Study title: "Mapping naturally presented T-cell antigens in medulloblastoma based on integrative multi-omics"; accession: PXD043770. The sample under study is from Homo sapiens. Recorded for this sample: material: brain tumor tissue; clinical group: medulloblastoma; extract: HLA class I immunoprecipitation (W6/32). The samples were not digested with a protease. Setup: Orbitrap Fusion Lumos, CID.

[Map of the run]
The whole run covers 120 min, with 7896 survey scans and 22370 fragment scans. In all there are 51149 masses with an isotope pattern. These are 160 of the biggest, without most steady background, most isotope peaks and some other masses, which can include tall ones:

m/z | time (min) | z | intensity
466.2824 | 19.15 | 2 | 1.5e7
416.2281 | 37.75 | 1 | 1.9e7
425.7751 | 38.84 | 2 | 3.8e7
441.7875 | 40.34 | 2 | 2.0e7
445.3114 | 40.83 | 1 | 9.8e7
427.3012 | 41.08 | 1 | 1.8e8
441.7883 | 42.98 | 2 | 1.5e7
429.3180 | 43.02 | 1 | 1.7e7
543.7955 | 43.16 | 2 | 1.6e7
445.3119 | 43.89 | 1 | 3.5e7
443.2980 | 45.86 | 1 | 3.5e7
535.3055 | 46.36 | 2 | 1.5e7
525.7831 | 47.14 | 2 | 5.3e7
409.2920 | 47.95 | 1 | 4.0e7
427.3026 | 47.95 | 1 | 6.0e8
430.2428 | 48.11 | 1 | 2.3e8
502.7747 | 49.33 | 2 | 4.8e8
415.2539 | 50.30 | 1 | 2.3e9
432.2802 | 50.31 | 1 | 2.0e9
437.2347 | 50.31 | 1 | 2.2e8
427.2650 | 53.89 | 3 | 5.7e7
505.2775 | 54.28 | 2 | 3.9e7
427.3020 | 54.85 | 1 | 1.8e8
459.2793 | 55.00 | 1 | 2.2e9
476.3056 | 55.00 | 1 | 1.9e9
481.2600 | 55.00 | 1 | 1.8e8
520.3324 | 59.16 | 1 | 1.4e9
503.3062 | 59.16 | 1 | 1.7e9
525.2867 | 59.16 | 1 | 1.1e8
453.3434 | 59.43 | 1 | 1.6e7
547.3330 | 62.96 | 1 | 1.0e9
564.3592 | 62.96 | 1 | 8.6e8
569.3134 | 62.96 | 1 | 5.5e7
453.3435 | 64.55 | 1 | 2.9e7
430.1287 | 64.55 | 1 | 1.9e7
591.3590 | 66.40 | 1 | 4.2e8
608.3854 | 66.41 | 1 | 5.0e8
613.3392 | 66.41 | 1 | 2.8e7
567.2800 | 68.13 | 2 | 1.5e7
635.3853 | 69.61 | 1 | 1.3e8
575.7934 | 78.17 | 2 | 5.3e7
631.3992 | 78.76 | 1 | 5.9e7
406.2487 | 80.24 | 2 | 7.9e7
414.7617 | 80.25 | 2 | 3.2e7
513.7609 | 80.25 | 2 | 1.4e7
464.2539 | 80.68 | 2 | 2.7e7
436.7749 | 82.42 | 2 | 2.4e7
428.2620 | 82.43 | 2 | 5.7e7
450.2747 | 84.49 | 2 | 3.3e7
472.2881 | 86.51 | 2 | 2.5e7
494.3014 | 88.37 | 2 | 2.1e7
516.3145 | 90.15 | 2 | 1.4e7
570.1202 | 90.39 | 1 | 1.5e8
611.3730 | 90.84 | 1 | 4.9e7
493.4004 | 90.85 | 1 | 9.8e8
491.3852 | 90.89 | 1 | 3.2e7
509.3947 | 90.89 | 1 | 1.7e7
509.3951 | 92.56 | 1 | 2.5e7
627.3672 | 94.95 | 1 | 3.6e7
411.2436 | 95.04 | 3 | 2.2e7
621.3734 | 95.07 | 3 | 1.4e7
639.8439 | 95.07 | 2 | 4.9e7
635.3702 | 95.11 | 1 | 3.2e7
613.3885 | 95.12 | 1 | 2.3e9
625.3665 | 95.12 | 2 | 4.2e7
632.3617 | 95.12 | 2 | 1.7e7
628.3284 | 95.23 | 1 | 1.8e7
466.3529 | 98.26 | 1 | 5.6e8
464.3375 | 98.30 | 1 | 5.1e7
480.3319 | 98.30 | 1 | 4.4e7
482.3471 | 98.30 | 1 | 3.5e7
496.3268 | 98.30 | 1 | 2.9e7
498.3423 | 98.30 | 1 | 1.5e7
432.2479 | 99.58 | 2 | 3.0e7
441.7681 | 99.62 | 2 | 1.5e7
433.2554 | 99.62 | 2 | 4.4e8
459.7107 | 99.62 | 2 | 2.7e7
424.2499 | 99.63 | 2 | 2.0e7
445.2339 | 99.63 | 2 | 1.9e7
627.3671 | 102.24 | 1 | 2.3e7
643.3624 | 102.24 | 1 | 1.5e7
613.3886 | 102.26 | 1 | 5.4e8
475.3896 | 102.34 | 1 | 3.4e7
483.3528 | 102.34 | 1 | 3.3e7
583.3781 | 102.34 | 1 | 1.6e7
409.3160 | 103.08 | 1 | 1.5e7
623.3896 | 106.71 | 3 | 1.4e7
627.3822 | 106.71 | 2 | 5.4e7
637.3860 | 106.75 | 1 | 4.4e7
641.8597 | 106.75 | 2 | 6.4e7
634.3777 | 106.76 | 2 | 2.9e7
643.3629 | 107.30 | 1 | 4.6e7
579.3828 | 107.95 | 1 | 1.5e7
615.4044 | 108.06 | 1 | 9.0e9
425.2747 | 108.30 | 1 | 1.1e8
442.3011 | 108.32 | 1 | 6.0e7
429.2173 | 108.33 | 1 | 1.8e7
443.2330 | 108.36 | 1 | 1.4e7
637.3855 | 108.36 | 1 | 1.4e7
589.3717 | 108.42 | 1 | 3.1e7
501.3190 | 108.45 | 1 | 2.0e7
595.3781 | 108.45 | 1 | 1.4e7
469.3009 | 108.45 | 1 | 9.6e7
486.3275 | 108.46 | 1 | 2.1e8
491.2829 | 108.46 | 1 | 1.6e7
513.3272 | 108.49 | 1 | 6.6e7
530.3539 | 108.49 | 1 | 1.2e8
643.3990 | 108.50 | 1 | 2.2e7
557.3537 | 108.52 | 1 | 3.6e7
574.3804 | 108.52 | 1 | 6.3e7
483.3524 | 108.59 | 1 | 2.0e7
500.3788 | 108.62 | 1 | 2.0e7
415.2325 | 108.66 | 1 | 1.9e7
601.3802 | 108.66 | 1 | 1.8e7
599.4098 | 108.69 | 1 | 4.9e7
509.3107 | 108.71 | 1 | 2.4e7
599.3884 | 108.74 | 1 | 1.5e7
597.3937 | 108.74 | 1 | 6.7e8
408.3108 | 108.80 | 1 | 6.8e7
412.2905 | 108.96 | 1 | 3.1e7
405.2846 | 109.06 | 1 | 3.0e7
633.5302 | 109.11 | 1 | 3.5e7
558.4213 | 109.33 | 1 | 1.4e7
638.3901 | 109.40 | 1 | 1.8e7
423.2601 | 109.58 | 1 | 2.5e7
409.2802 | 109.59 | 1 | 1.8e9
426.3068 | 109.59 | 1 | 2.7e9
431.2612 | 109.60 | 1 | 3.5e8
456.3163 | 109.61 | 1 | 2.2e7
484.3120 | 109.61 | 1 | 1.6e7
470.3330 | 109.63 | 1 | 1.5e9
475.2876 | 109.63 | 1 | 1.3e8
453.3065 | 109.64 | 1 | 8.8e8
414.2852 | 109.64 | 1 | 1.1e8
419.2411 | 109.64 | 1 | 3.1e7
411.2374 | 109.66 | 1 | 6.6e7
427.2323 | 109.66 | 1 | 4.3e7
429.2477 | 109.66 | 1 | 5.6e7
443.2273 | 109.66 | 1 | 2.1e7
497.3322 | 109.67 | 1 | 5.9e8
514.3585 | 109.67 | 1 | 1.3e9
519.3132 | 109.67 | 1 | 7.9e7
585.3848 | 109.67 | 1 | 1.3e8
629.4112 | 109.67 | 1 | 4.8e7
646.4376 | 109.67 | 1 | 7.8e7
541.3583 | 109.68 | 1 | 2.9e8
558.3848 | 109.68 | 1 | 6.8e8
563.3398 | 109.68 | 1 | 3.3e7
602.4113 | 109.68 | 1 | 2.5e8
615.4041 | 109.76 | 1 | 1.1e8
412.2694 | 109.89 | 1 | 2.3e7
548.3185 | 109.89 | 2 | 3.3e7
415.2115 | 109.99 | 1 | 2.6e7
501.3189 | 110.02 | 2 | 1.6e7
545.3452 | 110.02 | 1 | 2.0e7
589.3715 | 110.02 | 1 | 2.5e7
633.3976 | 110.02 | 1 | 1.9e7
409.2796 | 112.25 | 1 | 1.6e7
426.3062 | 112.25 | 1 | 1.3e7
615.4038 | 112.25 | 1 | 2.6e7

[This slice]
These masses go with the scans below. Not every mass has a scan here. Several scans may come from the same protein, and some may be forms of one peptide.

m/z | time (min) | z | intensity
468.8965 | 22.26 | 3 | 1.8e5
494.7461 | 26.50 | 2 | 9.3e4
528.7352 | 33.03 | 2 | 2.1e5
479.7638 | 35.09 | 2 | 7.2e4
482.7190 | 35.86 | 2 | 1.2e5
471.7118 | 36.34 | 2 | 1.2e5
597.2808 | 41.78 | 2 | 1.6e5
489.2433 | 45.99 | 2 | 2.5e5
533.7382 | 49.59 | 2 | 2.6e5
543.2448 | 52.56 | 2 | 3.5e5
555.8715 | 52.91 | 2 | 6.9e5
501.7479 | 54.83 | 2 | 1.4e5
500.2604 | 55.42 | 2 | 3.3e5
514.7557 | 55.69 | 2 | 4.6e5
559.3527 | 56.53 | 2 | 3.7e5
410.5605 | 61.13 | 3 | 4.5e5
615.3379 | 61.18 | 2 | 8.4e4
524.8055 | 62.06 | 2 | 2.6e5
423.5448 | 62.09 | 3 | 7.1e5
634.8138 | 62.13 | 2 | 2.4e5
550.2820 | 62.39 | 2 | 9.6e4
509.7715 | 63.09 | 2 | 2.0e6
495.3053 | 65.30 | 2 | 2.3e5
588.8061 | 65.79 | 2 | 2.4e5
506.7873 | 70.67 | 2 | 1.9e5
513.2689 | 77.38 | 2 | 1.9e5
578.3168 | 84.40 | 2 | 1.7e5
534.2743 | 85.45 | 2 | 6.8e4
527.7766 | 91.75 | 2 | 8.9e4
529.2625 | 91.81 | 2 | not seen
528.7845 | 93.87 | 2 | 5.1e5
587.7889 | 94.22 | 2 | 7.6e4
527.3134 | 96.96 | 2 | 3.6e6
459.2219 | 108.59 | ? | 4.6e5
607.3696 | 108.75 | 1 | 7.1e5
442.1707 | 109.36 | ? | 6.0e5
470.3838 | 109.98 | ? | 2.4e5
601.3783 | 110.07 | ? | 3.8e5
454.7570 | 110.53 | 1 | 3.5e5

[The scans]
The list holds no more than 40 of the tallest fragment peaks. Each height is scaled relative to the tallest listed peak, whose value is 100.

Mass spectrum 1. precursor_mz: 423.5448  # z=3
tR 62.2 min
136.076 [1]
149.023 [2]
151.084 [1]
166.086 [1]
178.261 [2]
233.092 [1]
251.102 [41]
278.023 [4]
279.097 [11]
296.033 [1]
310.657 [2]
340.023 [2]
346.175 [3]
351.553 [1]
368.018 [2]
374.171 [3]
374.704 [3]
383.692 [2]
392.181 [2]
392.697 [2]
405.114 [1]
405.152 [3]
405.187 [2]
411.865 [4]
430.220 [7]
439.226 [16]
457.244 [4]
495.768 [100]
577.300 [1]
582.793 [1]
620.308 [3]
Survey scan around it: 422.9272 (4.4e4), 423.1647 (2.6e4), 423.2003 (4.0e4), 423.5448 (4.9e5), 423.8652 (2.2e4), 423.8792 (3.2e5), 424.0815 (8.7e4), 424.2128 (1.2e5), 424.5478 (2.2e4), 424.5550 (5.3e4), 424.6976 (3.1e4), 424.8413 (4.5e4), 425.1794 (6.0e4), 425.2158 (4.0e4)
Suggested sequence: DYLEKYYKF 99%
Labelled peaks:
  136.076 Y immonium
  166.086 y1
  251.102 a2
  279.097 b2
  310.657 y4++
  374.171 b3-H2O
  374.704 y5++
  392.181 b3
  430.220 y6-H2O++
  439.226 y6++
  457.244 y3
  495.768 y7++
  577.300 y8++
  620.308 y4

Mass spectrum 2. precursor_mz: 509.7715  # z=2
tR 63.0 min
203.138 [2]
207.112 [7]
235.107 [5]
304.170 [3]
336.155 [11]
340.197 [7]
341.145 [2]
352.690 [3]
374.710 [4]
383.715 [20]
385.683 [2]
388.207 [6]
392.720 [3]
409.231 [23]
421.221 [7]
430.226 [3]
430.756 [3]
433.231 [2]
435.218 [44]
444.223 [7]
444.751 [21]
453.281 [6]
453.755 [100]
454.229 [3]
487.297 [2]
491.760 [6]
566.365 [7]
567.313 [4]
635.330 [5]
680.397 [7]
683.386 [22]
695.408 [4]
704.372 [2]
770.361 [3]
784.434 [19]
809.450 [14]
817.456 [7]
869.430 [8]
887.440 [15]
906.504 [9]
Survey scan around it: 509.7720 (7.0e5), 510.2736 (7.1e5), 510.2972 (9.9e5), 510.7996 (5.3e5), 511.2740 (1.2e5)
Suggested sequence: AYTPFHAVL 90%
Labelled peaks:
  207.112 a2
  235.107 b2
  336.155 b3
  383.715 y7-H2O++
  385.683 b7-H2O++
  392.720 y7++
  435.218 b8-H2O++
  444.223 b8++
  683.386 y6
  770.361 b7-H2O
  784.434 y7
  869.430 b8-H2O
  887.440 b8
Probably co-isolated: IPNEIIHAL, charge 2, m/z 510.30; its peaks: y2 203.138, y3 340.197, y4 453.281, b4 454.229, y5 566.365, b5 567.313, b6 680.397, y6 695.408, y7 809.450, b7 817.456, y8 906.504

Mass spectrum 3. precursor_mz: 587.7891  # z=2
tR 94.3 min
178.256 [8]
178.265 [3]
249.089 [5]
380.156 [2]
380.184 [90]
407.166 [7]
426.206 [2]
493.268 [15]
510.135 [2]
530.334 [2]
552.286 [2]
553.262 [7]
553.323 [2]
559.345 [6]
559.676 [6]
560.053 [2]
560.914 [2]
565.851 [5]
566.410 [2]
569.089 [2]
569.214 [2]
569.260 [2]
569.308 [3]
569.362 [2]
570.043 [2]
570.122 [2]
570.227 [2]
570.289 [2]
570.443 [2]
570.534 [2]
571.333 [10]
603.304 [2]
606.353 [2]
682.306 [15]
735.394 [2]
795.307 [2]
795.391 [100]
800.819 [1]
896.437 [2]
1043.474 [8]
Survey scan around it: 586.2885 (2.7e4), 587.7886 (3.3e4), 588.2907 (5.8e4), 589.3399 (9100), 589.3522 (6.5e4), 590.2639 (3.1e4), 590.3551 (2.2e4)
Suggested sequence: YFEELITM(ox)L 99%
Labelled peaks:
  249.089 int(TM(ox))
  380.184 y3
  493.268 y4
  606.353 y5
  682.306 b5
  735.394 y6
  795.391 b6
  896.437 b7
  1043.474 b8

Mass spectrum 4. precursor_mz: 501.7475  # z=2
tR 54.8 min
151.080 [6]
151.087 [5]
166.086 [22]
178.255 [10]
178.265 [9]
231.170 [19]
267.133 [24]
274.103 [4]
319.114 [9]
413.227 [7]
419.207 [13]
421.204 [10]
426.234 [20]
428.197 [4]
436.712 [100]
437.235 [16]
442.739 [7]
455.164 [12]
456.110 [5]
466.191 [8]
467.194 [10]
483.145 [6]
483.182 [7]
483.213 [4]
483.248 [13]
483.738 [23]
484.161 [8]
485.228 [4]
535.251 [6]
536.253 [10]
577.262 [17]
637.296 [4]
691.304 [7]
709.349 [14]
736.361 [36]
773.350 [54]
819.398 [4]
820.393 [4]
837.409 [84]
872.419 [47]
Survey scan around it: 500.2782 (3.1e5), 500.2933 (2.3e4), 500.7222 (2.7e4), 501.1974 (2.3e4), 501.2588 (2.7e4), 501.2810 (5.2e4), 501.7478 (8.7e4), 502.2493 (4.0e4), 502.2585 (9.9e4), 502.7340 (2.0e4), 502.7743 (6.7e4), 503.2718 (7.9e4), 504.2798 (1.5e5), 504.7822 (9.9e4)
Suggested sequence: LPTNPGEQF 98%
Labelled peaks:
  166.086 y1
  426.234 b4
  577.262 y5
  691.304 y6
  709.349 b7
  819.398 b8-H2O
  837.409 b8

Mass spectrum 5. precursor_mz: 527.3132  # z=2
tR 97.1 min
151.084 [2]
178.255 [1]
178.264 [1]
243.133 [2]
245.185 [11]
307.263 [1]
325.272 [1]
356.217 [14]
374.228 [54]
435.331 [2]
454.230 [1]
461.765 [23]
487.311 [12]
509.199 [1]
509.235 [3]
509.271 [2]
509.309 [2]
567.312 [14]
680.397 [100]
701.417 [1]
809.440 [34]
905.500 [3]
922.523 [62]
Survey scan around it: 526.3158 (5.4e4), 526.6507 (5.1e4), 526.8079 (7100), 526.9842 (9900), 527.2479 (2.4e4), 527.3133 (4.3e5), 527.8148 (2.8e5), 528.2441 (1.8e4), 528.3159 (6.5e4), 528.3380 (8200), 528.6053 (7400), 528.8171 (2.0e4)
Suggested sequence: LPNELIELL 98%
Labelled peaks:
  243.133 int(EL)
  245.185 y2
  356.217 y3-H2O
  374.228 y3
  454.230 b4
  487.311 y4
  567.312 b5
  680.397 b6
  809.440 b7
  905.500 b8-NH3
  922.523 b8

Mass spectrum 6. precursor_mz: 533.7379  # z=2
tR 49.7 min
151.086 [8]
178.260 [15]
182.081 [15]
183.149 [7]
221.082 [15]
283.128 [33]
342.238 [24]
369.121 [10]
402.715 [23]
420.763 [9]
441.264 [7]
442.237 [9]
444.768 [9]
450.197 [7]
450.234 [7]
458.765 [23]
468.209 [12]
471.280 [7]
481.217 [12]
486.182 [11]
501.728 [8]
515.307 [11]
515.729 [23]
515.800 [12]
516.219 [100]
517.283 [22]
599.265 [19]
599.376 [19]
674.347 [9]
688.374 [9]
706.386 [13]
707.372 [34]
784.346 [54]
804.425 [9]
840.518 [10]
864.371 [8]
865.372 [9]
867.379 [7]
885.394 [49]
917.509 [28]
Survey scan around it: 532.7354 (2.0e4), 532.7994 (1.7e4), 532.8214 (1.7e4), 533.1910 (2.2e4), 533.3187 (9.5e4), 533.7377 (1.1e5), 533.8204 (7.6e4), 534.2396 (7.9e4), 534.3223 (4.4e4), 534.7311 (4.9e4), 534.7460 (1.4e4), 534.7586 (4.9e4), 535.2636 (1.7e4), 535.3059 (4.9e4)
Suggested sequence: SPADDLGQTY 90%
Labelled peaks:
  182.081 y1
  283.128 y2
  450.197 y4-H2O
  468.209 y4
  486.182 b5
  599.265 b6
  784.346 b8
  864.371 y8-H2O
  867.379 b9-H2O
  885.394 b9

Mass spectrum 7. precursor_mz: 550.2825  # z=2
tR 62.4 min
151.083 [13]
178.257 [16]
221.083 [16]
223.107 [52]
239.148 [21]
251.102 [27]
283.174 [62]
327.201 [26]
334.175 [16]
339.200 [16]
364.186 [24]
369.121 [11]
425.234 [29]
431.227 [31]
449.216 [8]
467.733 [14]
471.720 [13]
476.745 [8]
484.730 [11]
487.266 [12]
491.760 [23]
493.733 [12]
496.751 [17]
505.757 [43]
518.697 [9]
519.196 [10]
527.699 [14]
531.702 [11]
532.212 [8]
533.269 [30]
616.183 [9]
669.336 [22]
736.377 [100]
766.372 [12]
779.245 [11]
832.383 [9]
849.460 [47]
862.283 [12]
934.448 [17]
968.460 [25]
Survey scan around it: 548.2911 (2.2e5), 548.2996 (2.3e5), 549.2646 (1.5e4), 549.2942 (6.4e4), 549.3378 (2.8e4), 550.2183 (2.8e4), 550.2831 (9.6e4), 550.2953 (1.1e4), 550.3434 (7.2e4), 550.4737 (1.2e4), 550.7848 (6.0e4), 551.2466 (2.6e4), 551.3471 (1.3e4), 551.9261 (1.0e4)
Suggested sequence: SYLPHAPPFA 99%
Labelled peaks:
  223.107 a2
  251.102 b2
  334.175 y3
  364.186 b3
  425.234 y8++
  431.227 y4
  496.751 b9-H2O++
  505.757 b9++
  669.336 b6
  736.377 y7
  849.460 y8

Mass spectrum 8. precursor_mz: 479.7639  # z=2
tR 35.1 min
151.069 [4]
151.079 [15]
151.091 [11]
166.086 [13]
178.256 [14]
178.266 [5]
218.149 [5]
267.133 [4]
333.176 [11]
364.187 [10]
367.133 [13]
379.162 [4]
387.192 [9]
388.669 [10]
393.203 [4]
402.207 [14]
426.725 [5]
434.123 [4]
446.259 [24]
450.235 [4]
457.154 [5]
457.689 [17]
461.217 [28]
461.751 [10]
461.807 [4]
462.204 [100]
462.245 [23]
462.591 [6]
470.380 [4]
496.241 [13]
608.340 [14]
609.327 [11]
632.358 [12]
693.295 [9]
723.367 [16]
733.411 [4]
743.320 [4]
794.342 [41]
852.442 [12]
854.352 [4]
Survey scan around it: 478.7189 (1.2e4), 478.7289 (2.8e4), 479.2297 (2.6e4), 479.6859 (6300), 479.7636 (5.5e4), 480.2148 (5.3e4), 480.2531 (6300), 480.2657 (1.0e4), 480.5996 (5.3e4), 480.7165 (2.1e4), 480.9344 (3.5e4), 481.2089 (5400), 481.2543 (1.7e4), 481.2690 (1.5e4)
Suggested sequence: QPTSVLDKA 99%
Labelled peaks:
  218.149 y2
  333.176 y3
  426.725 b8-NH3++
  446.259 y4
  496.241 b5-NH3
  608.340 b6-H2O
  609.327 b6-NH3
  632.358 y6
  723.367 b7-H2O
  733.411 y7
  852.442 b8-NH3

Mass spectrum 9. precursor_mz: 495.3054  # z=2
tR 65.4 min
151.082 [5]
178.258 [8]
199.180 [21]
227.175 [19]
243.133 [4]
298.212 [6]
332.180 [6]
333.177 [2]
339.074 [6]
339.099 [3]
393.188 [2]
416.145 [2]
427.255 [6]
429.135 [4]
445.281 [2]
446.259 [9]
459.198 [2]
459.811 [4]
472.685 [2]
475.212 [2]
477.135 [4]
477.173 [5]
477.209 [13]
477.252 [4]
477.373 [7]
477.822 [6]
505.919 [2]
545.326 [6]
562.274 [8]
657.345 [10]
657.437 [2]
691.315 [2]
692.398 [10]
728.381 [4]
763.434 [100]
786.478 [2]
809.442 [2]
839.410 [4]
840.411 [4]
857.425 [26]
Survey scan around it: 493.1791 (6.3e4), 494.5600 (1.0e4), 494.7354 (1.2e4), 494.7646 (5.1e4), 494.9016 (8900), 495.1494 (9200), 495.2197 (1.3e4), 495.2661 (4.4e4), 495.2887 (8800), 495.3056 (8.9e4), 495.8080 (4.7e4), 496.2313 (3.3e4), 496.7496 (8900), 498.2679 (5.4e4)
Suggested sequence: IIAFVLEGK 98%
Labelled peaks:
  199.180 a2
  227.175 b2
  243.133 int(LE)
  298.212 b3
  333.177 y3
  445.281 b4
  446.259 y4
  545.326 y5
  657.437 b6
  692.398 y6
  763.434 y7
  786.478 b7

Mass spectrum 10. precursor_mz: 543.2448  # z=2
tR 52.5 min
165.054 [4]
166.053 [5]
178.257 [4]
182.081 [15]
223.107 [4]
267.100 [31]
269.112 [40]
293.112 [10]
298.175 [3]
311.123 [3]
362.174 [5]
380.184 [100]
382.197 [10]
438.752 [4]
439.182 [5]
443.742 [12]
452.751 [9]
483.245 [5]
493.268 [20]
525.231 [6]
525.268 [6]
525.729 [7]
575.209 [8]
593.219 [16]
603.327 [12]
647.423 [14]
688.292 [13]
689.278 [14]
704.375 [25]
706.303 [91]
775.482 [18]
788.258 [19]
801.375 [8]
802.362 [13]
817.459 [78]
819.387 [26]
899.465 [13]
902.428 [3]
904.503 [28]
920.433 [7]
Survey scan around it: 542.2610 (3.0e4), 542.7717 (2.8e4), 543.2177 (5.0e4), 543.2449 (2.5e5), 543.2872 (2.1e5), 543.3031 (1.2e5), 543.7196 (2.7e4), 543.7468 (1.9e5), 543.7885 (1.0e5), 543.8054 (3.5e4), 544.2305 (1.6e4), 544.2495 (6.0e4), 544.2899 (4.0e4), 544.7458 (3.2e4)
Suggested sequence: EYDNAIITM(ox) 99%
Labelled peaks:
  166.053 y1
  267.100 y2
  293.112 b2
  362.174 y3-H2O
  380.184 y3
  493.268 y4
  575.209 b5-H2O
  593.219 b5
  688.292 b6-H2O
  689.278 b6-NH3
  706.303 b6
  801.375 b7-H2O
  802.362 b7-NH3
  819.387 b7
  902.428 b8-H2O
  920.433 b8
Probably co-isolated: SVM(ox)RLTISY, charge 2, m/z 543.29; its peaks: y1 182.081, y2 269.112, y3 382.197, y4 483.245, b5 603.327, b6 704.375, b7 817.459, y7 899.465

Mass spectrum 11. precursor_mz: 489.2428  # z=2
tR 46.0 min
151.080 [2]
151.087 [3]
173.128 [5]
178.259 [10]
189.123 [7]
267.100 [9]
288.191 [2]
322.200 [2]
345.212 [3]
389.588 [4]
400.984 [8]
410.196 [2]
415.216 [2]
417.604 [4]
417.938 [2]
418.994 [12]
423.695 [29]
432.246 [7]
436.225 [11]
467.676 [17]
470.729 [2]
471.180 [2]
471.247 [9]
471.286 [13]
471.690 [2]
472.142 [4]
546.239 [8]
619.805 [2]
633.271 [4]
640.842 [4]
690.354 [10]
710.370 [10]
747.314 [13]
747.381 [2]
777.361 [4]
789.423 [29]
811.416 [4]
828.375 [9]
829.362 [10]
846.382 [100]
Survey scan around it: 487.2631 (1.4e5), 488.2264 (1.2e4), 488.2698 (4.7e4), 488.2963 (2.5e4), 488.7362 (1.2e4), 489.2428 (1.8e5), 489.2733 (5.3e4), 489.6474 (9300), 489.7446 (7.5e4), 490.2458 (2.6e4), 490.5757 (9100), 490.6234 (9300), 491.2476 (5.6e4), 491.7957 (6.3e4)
Suggested sequence: TVSEESNVL 99%
Labelled peaks:
  173.128 a2
  345.212 y3
  415.216 y4-NH3
  432.246 y4
  546.239 b5
  633.271 b6
  747.314 b7
  777.361 y7
  828.375 b8-H2O
  829.362 b8-NH3
  846.382 b8

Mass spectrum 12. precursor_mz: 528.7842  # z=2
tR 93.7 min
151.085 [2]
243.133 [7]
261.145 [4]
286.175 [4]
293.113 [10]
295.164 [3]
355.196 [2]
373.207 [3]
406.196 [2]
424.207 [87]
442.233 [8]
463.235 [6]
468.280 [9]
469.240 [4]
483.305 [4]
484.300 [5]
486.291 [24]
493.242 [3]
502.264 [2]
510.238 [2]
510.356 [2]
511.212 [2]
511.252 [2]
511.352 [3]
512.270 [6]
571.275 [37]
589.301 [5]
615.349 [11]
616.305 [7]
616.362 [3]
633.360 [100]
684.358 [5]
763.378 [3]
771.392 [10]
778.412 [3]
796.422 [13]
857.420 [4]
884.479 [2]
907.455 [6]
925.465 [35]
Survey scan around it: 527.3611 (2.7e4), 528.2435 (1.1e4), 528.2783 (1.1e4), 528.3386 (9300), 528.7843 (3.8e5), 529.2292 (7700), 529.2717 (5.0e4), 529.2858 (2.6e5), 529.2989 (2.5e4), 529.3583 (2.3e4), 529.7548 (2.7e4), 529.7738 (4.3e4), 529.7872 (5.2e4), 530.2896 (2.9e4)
Suggested sequence: TAISLFYEL 99%
Labelled peaks:
  243.133 y2-H2O
  261.145 y2
  286.175 b3
  293.113 int(YE)
  355.196 b4-H2O
  373.207 b4
  406.196 y3-H2O
  424.207 y3
  468.280 b5-H2O
  486.291 b5
  511.252 int(SLFY)
  571.275 y4
  615.349 b6-H2O
  633.360 b6
  684.358 y5
  771.392 y6
  778.412 b7-H2O
  796.422 b7
  884.479 y7
  907.455 b8-H2O
  925.465 b8

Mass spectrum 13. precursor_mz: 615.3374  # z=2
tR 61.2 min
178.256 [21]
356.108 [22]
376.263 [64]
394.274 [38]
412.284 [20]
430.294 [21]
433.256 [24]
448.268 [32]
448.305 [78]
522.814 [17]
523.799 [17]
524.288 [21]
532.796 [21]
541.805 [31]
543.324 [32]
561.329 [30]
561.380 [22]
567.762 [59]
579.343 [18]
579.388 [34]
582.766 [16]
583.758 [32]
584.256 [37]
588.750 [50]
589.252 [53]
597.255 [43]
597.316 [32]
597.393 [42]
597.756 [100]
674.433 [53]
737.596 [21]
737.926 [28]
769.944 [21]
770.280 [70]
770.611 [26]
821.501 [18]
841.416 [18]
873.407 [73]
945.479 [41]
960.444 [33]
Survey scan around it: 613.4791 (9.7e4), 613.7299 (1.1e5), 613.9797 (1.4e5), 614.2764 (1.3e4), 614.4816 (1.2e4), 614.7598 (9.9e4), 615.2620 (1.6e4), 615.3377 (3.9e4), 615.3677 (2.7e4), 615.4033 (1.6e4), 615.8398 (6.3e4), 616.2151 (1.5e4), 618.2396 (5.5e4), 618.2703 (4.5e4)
Suggested sequence: LYRLKFNEF 90%
Labelled peaks:
  433.256 b3
  523.799 b8-H2O++
  524.288 b8-NH3++
  532.796 b8++
  674.433 b5
  821.501 b6

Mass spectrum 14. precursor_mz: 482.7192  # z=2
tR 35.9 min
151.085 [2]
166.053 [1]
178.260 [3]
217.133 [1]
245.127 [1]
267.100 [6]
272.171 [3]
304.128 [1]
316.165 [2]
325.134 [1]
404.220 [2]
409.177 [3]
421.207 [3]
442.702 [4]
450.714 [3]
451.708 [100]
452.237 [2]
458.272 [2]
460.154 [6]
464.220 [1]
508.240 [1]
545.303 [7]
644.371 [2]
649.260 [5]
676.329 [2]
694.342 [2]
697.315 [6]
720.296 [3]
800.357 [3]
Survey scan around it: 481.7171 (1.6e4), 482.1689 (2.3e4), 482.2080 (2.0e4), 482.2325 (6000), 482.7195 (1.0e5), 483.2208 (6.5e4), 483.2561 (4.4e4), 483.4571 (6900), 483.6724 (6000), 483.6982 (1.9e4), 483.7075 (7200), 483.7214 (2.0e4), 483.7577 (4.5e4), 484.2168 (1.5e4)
Suggested sequence: unknown
Some peaks fit a peptide that may have been co-isolated: GTYVSSVPR, charge 2, m/z 483.26; its peaks: y2 272.171, b4 421.207, y4 458.272, b5 508.240, y5 545.303, y6 644.371, b7 694.342

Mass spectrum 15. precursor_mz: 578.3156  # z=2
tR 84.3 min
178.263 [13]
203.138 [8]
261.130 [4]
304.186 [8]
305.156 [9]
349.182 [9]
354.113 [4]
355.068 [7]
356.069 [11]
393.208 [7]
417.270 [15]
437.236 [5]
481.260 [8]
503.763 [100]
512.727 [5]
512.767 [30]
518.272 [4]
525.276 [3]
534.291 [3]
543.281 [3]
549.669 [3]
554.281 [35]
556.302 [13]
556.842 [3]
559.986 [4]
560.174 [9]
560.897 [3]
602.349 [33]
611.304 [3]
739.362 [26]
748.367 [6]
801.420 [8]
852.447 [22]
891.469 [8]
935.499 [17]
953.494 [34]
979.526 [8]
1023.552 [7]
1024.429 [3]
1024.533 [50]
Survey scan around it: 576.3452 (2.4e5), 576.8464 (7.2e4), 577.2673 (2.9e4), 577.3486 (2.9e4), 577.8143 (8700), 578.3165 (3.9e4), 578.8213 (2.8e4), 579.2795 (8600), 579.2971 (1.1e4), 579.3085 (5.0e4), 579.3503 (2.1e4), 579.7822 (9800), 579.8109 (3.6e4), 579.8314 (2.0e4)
Suggested sequence: LPDDLGQLTAL 99%
Labelled peaks:
  203.138 y2
  304.186 y3
  417.270 y4
  554.281 b5
  602.349 y6
  611.304 b6
  739.362 b7
  852.447 b8
  953.494 b9
  1024.533 b10

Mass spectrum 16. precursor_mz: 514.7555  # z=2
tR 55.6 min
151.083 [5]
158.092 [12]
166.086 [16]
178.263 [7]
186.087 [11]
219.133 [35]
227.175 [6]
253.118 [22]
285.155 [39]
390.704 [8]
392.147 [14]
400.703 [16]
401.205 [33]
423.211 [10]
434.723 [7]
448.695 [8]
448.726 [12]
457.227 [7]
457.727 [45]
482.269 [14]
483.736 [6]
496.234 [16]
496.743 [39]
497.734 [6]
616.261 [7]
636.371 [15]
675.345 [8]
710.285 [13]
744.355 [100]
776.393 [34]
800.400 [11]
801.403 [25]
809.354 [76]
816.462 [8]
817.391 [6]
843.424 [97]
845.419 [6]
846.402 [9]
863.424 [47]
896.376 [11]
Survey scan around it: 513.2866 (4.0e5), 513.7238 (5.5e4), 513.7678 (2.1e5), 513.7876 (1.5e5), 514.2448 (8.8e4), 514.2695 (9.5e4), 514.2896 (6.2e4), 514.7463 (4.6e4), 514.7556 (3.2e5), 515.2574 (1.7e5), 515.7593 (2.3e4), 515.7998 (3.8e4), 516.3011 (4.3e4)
Suggested sequence: NAVKDFTSF 99%
Labelled peaks:
  158.092 a2
  166.086 y1
  186.087 b2
  253.118 y2
  285.155 b3
  423.211 b8-H2O++
  448.726 y8-H2O++
  616.261 y5
  675.345 b6
  744.355 y6
  776.393 b7
  843.424 y7
  845.419 b8-H2O
  846.402 b8-NH3
  863.424 b8

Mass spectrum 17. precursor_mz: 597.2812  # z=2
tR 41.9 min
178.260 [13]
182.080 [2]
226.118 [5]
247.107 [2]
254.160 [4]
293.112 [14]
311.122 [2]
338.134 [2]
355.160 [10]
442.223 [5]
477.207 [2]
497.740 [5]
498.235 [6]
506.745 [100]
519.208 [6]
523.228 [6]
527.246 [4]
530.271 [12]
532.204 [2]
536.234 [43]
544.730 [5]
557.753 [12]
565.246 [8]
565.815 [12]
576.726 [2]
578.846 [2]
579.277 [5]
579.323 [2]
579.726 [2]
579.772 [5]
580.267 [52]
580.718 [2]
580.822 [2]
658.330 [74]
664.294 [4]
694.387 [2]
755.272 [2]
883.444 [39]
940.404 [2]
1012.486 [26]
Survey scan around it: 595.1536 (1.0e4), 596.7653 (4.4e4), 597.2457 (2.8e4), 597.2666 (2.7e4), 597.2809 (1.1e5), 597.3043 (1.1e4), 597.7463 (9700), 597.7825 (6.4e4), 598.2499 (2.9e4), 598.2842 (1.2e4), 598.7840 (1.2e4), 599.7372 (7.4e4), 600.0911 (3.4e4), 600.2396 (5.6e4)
Suggested sequence: RPFEQPQEY 99%
Labelled peaks:
  182.080 y1
  226.118 int(QP)
  254.160 b2
  293.112 y2-H2O
  311.122 y2
  355.160 int(EQP)
  442.223 b7++
  497.740 b8-H2O++
  498.235 b8-NH3++
  506.745 b8++
  519.208 y4-NH3
  530.271 b4
  536.234 y4
  658.330 b5
  664.294 y5
  883.444 b7
  940.404 y7
  1012.486 b8

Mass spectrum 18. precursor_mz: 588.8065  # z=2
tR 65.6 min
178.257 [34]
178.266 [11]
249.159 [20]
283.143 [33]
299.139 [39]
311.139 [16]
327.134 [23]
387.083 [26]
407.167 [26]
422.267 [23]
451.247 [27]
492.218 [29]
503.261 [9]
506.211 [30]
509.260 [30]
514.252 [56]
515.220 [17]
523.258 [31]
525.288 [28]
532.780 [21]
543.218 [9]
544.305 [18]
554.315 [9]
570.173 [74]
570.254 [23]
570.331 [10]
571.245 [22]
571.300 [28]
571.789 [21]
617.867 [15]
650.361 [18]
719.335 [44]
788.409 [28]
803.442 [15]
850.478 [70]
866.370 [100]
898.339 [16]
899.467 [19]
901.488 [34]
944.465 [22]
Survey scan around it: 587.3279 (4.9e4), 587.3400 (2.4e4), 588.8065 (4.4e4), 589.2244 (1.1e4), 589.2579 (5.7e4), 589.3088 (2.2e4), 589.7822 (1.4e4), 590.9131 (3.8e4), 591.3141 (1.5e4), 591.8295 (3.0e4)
Suggested sequence: YYTVRNFTL 98%
Labelled peaks:
  299.139 a2
  327.134 b2
  514.252 b8-H2O++
  523.258 b8++
  650.361 y5
  850.478 y7
  944.465 b7

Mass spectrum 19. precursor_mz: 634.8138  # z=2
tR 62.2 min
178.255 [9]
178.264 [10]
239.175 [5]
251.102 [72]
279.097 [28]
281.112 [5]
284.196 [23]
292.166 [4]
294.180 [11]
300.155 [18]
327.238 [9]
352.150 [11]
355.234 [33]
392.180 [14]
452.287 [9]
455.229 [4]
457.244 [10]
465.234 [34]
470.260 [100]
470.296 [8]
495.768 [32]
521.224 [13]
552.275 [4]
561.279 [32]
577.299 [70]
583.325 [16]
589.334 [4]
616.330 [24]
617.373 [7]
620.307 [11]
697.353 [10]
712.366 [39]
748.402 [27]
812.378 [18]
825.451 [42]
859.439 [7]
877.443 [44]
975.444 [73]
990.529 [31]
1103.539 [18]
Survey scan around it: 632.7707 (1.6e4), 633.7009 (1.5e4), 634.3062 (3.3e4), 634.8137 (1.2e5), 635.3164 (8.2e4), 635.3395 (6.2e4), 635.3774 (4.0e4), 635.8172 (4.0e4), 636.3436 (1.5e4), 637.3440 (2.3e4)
Same neutral mass as scan 1, in a different charge state and at about the same time. Recurring here: scan 1's b2, b3, y3, y4, y7++ and y8++.
Suggested sequence: DYLEKYYKF 99%
Labelled peaks:
  251.102 a2
  279.097 b2
  292.166 int(KY)
  294.180 y2
  392.180 b3
  455.229 int(KYY)
  457.244 y3
  495.768 y7++
  521.224 b4
  552.275 b8++
  577.299 y8++
  583.325 int(KYYK)
  620.307 y4
  748.402 y5
  812.378 b6
  859.439 y6-H2O
  877.443 y6
  975.444 b7
  990.529 y7
  1103.539 b8

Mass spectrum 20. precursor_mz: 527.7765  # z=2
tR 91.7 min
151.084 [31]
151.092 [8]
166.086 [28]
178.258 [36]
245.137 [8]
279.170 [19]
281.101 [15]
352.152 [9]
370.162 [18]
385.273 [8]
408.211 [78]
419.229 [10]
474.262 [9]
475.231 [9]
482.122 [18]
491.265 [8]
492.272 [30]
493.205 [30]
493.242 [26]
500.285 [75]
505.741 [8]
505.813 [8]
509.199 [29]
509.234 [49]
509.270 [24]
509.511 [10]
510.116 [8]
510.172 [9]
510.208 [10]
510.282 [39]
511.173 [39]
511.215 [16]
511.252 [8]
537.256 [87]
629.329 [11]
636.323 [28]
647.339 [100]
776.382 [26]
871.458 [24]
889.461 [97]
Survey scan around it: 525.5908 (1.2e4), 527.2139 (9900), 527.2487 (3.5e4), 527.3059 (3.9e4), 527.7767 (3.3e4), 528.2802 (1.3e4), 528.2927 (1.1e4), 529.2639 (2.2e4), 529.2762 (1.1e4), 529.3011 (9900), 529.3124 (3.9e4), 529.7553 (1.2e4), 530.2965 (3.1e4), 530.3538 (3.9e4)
Suggested sequence: FATVVEELF 98%
Labelled peaks:
  166.086 y1
  279.170 y2
  408.211 y3
  419.229 b4
  500.285 b5-H2O
  537.256 y4
  629.329 b6-H2O
  636.323 y5
  647.339 b6
  776.382 b7
  871.458 b8-H2O
  889.461 b8

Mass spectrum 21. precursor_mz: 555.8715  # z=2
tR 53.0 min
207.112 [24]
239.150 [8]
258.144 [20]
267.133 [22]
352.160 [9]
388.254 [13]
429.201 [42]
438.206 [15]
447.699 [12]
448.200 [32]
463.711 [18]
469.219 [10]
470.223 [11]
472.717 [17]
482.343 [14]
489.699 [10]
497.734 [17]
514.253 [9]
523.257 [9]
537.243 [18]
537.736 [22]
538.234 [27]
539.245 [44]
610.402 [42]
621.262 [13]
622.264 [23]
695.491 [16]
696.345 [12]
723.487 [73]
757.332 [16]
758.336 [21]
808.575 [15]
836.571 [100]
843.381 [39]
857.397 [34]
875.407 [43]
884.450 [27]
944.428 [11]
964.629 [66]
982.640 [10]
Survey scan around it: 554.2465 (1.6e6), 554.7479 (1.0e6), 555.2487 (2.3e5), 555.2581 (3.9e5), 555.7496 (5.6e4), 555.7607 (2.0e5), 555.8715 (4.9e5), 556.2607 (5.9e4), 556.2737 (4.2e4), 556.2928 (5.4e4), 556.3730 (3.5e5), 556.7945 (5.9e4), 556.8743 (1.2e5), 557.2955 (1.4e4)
Suggested sequence: IRLVQILQK 50%; or RLLVQILQK 40%
Different peptides fit this precursor.
Labelled peaks for the leading candidate:
  258.144 y2-NH3
  388.254 y3
  482.343 b4
  610.402 b5
  695.491 a6
  723.487 b6
  808.575 a7
  836.571 b7
  964.629 b8
Probably co-isolated: AYPHNLM(ox)TF, charge 2, m/z 555.26; its peaks: y2 267.133, b4 469.219, b6 696.345, b7 843.381, y7 875.407, b8 944.428

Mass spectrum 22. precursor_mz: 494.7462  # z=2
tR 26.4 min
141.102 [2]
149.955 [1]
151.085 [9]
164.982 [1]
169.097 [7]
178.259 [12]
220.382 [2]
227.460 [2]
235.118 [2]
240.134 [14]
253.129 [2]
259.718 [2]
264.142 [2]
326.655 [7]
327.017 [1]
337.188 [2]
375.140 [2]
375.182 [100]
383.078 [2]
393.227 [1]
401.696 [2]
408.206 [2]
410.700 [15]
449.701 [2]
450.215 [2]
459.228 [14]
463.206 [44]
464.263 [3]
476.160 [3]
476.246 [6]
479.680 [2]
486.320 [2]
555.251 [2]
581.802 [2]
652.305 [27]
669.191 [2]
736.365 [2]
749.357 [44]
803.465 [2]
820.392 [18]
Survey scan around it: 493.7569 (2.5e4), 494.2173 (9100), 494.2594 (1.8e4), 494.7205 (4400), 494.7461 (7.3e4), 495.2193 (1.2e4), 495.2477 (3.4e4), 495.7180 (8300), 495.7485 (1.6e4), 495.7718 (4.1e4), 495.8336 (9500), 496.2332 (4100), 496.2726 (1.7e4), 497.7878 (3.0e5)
Suggested sequence: APAPPSGSAPH 99%
Labelled peaks:
  141.102 a2
  151.085 b2-H2O
  169.097 b2
  235.118 y2-H2O
  240.134 b3
  253.129 y2
  326.655 y7++
  337.188 b4
  375.182 y8++
  401.696 y9-H2O++
  410.700 y9++
  459.228 y10++
  555.251 y6
  652.305 y7
  736.365 b9
  749.357 y8
  820.392 y9

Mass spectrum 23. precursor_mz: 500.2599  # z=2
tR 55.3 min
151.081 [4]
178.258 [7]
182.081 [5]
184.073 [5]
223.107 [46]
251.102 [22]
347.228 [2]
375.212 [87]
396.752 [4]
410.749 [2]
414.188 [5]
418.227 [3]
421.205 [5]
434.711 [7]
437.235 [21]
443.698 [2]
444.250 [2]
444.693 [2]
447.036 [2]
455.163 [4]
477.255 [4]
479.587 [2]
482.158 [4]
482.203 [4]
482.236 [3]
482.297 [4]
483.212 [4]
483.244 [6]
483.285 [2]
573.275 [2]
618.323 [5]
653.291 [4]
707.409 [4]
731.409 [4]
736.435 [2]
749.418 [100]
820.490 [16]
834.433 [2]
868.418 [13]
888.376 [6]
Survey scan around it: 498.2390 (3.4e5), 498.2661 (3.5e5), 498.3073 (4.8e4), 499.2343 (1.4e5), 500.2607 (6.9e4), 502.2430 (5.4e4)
Suggested sequence: SYPSAFSKL 90%
Labelled peaks:
  223.107 a2
  251.102 b2
  347.228 y3
  375.212 y7++
  434.711 b8++
  618.323 int(PSAFSK)
  653.291 b6
  731.409 y7-H2O
  749.418 y7
  868.418 b8

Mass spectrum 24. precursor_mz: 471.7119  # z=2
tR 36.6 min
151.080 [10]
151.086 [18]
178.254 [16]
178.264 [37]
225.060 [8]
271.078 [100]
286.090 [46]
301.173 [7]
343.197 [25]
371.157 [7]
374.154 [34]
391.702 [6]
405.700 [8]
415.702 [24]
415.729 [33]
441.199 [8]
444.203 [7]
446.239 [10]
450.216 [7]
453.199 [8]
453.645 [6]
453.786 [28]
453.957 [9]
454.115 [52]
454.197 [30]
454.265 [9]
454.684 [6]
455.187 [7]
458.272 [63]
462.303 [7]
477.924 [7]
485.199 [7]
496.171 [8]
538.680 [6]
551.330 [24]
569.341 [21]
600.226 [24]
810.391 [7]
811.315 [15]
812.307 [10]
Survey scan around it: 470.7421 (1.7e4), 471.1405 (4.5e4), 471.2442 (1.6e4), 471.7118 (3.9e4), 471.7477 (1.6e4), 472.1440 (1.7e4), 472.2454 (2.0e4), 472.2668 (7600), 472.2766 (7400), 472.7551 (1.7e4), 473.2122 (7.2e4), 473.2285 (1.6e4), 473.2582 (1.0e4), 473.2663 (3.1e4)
Suggested sequence: GPSENDPNL 90%
Labelled peaks:
  343.197 y3
  371.157 b4
  441.199 y4-NH3
  485.199 b5
  600.226 b6
  811.315 b8

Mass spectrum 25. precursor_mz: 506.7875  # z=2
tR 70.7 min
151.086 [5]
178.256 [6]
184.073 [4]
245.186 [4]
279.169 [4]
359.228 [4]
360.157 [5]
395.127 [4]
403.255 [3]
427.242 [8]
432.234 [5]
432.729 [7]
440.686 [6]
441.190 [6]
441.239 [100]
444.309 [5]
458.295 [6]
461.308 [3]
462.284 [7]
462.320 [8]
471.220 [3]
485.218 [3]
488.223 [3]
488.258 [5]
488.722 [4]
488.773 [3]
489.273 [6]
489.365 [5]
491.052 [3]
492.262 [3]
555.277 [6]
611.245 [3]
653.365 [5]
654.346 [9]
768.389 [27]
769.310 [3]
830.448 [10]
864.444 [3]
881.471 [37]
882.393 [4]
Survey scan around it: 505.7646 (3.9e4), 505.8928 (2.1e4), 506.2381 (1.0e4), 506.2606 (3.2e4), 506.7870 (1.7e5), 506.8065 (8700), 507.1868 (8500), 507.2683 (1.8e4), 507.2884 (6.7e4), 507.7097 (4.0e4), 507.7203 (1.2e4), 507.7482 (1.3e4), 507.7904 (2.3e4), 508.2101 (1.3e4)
Suggested sequence: QPTEVVNIL 99%
Labelled peaks:
  245.186 y2
  359.228 y3
  458.295 y4
  555.277 b5
  654.346 b6
  768.389 b7
  864.444 b8-NH3
  881.471 b8

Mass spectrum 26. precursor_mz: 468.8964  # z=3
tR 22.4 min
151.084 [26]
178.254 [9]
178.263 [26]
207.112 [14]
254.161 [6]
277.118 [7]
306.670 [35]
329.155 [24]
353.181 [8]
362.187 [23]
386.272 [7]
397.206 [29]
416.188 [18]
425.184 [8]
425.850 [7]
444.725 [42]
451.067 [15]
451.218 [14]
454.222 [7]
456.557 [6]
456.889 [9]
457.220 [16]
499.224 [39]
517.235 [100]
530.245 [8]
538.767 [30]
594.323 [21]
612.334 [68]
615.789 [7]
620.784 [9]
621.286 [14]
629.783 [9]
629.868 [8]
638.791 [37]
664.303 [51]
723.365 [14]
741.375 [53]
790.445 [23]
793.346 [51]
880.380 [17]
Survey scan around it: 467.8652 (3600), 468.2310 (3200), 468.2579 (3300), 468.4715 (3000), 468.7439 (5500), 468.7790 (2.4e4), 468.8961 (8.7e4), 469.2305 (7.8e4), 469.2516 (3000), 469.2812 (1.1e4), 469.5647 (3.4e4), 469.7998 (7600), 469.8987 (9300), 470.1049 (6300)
Suggested sequence: RGDSTFESKSYK 99%
Labelled peaks:
  277.118 int(FE)
  306.670 y5++
  329.155 b3
  362.187 y6-H2O++
  397.206 y3
  416.188 b4
  444.725 y7++
  499.224 b5-H2O
  517.235 b5
  538.767 y9++
  594.323 y5-H2O
  612.334 y5
  615.789 y11-H2O++
  620.784 b11-H2O++
  621.286 b11-H2O++ 13C
  629.783 b11++
  664.303 b6
  723.365 y6-H2O
  741.375 y6
  793.346 b7
  880.380 b8

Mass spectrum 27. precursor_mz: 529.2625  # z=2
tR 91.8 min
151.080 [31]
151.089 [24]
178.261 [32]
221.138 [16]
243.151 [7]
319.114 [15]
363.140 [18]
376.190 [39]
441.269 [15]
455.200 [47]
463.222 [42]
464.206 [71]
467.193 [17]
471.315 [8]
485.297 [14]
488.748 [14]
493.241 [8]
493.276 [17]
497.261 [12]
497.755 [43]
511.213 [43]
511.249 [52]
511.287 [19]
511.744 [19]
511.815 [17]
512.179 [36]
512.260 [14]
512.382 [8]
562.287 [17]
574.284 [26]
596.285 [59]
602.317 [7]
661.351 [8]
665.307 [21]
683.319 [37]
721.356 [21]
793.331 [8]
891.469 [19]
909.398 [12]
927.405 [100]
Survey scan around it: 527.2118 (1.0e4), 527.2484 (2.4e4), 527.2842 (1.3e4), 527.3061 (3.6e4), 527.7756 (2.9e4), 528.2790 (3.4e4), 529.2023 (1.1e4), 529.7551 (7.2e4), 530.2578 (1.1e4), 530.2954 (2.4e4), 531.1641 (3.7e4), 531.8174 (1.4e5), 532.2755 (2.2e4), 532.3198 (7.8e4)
Suggested sequence: FPGFFSPM(ox)L-(amid) 85%; or other 15%
Labelled peaks:
  497.261 precursor-CH4SO++
  596.285 b5
  665.307 b6-H2O
  683.319 b6
  909.398 b8-H2O
  927.405 b8

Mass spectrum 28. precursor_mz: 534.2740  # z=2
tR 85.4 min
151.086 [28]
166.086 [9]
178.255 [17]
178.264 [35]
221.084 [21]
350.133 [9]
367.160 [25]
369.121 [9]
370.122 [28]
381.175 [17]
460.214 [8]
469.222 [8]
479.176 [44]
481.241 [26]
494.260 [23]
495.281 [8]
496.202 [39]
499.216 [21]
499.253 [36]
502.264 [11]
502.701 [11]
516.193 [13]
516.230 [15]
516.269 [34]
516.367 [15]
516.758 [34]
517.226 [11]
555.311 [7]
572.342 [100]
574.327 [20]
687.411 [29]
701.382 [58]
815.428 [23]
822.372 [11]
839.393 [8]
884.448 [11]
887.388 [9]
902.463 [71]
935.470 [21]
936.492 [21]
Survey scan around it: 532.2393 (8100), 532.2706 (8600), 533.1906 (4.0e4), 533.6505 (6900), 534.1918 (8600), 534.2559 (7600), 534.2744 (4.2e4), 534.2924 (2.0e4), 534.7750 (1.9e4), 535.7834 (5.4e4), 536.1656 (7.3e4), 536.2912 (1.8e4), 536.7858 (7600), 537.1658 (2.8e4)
Suggested sequence: LPTFLENSF 99%
Labelled peaks:
  166.086 y1
  350.133 y3-NH3
  367.160 y3
  479.176 y4-NH3
  496.202 y4
  572.342 b5
  701.382 b6
  815.428 b7
  839.393 y7-H2O
  884.448 b8-H2O
  902.463 b8

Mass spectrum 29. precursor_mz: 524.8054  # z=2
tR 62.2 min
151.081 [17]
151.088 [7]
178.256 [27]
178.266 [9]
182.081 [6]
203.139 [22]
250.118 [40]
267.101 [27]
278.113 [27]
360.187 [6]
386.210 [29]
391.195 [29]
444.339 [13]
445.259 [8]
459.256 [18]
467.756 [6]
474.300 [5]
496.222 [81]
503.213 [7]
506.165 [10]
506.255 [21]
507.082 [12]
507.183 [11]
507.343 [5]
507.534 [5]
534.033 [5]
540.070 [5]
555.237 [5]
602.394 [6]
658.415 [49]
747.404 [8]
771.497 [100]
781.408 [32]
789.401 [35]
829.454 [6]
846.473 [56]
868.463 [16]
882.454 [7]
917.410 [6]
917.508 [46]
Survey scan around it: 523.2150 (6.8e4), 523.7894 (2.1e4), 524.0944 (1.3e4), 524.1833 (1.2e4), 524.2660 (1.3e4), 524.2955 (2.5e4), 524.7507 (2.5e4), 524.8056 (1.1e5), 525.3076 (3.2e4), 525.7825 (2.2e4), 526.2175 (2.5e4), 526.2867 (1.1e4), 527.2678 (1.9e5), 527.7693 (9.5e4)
Suggested sequence: NYIEKVVAI 99%
Labelled peaks:
  203.139 y2
  250.118 a2
  278.113 b2
  391.195 b3
  459.256 b8++
  503.213 b4-NH3
  658.415 y6
  747.404 b6
  771.497 y7
  829.454 b7-NH3
  846.473 b7
  917.508 b8

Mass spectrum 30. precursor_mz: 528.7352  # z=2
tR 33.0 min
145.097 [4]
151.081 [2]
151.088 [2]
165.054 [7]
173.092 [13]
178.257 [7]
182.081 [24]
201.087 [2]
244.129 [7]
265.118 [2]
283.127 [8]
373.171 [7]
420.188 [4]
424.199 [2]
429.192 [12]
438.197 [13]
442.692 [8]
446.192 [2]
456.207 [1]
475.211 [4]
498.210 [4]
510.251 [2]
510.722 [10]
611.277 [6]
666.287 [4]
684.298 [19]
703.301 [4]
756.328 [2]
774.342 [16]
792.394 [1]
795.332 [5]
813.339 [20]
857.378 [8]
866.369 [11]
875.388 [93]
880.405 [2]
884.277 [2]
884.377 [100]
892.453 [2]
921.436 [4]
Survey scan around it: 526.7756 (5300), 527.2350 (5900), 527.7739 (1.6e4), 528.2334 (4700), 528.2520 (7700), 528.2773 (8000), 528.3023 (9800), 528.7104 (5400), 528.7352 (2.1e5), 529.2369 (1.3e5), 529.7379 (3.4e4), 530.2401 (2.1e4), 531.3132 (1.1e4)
Suggested sequence: TAAETHYTY 99%
Labelled peaks:
  145.097 a2
  173.092 b2
  182.081 y1
  201.087 int(AE)
  244.129 b3
  265.118 y2-H2O
  283.127 y2
  373.171 b4
  429.192 b8-H2O++
  438.197 b8++
  442.692 y7++
  446.192 y3
  456.207 b5-H2O
  611.277 b6
  666.287 y5-H2O
  684.298 y5
  756.328 b7-H2O
  774.342 b7
  795.332 y6-H2O
  813.339 y6
  857.378 b8-H2O
  866.369 y7-H2O
  875.388 b8
  884.377 y7

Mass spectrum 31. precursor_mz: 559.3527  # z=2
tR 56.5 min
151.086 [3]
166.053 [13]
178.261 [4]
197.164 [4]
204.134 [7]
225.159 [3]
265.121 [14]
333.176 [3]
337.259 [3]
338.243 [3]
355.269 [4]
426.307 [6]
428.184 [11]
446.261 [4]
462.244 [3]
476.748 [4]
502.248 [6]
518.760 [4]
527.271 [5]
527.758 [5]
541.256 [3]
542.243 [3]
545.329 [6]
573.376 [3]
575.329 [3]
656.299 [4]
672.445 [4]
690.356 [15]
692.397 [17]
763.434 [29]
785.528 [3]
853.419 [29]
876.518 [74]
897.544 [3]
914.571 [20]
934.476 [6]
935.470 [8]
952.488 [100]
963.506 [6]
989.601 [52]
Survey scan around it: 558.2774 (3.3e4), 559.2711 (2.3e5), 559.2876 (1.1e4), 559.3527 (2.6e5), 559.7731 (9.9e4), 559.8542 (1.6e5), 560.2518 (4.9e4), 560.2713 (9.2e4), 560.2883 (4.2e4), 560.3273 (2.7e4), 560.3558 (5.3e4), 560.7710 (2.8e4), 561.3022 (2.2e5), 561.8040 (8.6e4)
Against scan 9, this peptide measures about 128.09 Da heavier. Shared peaks include that scan's y3, y4, y5, y6 and y7. Moved by the same mass: that scan's b2 to 355.269 (b3 here), b3 to 426.307 (b4 here), b4 to 573.376 (b5 here), b6 to 785.528 (b7 here), b7 to 914.571 (b8 here).
Suggested sequence: KIIAFVLEGK 99%
Labelled peaks:
  204.134 y2
  225.159 b2-NH3
  333.176 y3
  337.259 b3-H2O
  338.243 b3-NH3
  355.269 b3
  426.307 b4
  446.261 y4
  545.329 y5
  573.376 b5
  672.445 b6
  692.397 y6
  763.434 y7
  785.528 b7
  876.518 y8
  897.544 b8-NH3
  914.571 b8
  989.601 y9

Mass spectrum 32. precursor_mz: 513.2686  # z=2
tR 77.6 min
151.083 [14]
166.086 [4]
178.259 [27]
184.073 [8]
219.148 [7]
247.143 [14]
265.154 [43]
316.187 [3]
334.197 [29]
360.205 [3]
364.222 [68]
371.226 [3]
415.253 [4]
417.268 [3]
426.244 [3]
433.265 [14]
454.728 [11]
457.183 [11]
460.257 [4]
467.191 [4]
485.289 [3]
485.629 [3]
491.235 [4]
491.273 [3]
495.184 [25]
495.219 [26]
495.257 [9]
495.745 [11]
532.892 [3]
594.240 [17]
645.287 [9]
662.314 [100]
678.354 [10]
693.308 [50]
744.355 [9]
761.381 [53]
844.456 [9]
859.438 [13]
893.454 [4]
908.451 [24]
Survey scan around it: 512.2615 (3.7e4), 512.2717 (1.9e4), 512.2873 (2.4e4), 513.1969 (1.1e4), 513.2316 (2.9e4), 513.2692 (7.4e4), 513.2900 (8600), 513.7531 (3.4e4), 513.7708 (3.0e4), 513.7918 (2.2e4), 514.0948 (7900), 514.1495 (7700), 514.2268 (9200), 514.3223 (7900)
Suggested sequence: YLDNGVVFV 80%; or other 20%
Labelled peaks:
  247.143 y2-H2O
  265.154 y2
  364.222 y3
  645.287 b6-NH3
  662.314 b6
  744.355 b7-NH3
  761.381 b7
  844.456 y8-H2O
  908.451 b8

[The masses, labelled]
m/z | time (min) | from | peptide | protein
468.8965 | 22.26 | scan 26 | RGDSTFESKSYK | FGA
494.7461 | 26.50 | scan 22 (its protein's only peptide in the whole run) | APAPPSGSAPH | ADM (rests on one peptide)
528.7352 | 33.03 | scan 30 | TAAETHYTY | USF1
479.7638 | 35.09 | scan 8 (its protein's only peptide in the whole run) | QPTSVLDKA | DEPP1 (rests on one peptide)
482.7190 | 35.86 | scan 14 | unlabelled | -
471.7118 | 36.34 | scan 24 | GPSENDPNL | ABL1
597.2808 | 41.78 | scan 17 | RPFEQPQEY | IFT57
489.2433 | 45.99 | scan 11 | TVSEESNVL | EEF2
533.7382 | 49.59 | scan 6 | SPADDLGQTY | TMEM131
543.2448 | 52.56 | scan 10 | EYDNAIITM(ox) | CLTC
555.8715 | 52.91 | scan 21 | IRLVQILQK (only a guess) | -
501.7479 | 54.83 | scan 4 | LPTNPGEQF | IFT57
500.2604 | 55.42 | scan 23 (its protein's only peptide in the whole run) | SYPSAFSKL | MARF1 (rests on one peptide)
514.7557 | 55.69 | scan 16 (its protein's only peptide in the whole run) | NAVKDFTSF | TET2 (rests on one peptide)
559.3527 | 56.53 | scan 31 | KIIAFVLEGK | TGOLN2
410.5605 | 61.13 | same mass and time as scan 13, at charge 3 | LYRLKFNEF | ARL4C
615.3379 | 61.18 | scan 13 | LYRLKFNEF | ARL4C
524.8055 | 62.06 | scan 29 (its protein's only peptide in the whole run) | NYIEKVVAI | ABI1 (rests on one peptide)
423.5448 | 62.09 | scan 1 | DYLEKYYKF | NNMT
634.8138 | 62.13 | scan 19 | DYLEKYYKF | NNMT
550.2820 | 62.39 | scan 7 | SYLPHAPPFA | JUNB
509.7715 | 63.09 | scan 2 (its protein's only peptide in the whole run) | AYTPFHAVL | INTS14 (rests on one peptide)
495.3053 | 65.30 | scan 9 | IIAFVLEGK | TGOLN2
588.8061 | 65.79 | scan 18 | YYTVRNFTL | PTPRZ1
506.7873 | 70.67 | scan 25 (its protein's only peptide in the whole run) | QPTEVVNIL | PROSER1 (rests on one peptide)
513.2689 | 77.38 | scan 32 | YLDNGVVFV (uncertain) | DDB1, if the peptide is right
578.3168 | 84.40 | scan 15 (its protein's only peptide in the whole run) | LPDDLGQLTAL | LRSAM1 (rests on one peptide)
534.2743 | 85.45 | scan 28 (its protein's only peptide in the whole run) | LPTFLENSF | NUDT16 (rests on one peptide)
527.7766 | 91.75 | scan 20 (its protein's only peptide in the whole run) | FATVVEELF | BCL2 (rests on one peptide)
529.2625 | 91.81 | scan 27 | FPGFFSPM(ox)L-(amid) | FGA
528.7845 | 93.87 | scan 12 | TAISLFYEL | EEF2
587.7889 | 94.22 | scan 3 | YFEELITM(ox)L | CLTC
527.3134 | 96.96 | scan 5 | LPNELIELL | CLTC (or a close relative)
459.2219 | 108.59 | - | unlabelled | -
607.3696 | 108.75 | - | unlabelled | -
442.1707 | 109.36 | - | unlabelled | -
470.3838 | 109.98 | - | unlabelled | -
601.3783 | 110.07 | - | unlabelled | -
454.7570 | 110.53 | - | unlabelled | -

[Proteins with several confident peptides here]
- Scans 3, 5 and 10: 3 peptides of Clathrin heavy chain 1 (CLTC, Q00610). These scans cover residues 1000-1008, 1295-1303 and 1370-1378 of its 1675 residues. 1 of the peptides could also come from a close relative.
- Scans 4 and 17: 2 peptides of Intraflagellar transport protein 57 homolog (IFT57, Q9NWB7). These scans cover residues 76-84 and 100-108 of its 429 residues.
- Scans 9 and 31: 2 peptides of Trans-Golgi network integral membrane protein 2 (TGOLN2, O43493). These scans cover residues 408-417 of its 437 residues.
- Scans 11 and 12: 2 peptides of Elongation factor 2 (EEF2, P13639). These scans cover residues 73-81 and 582-590 of its 858 residues.
- Scans 26 and 27: 2 peptides of Fibrinogen alpha chain (FGA, P02671). These scans cover residues 529-537 and 591-602 of its 866 residues.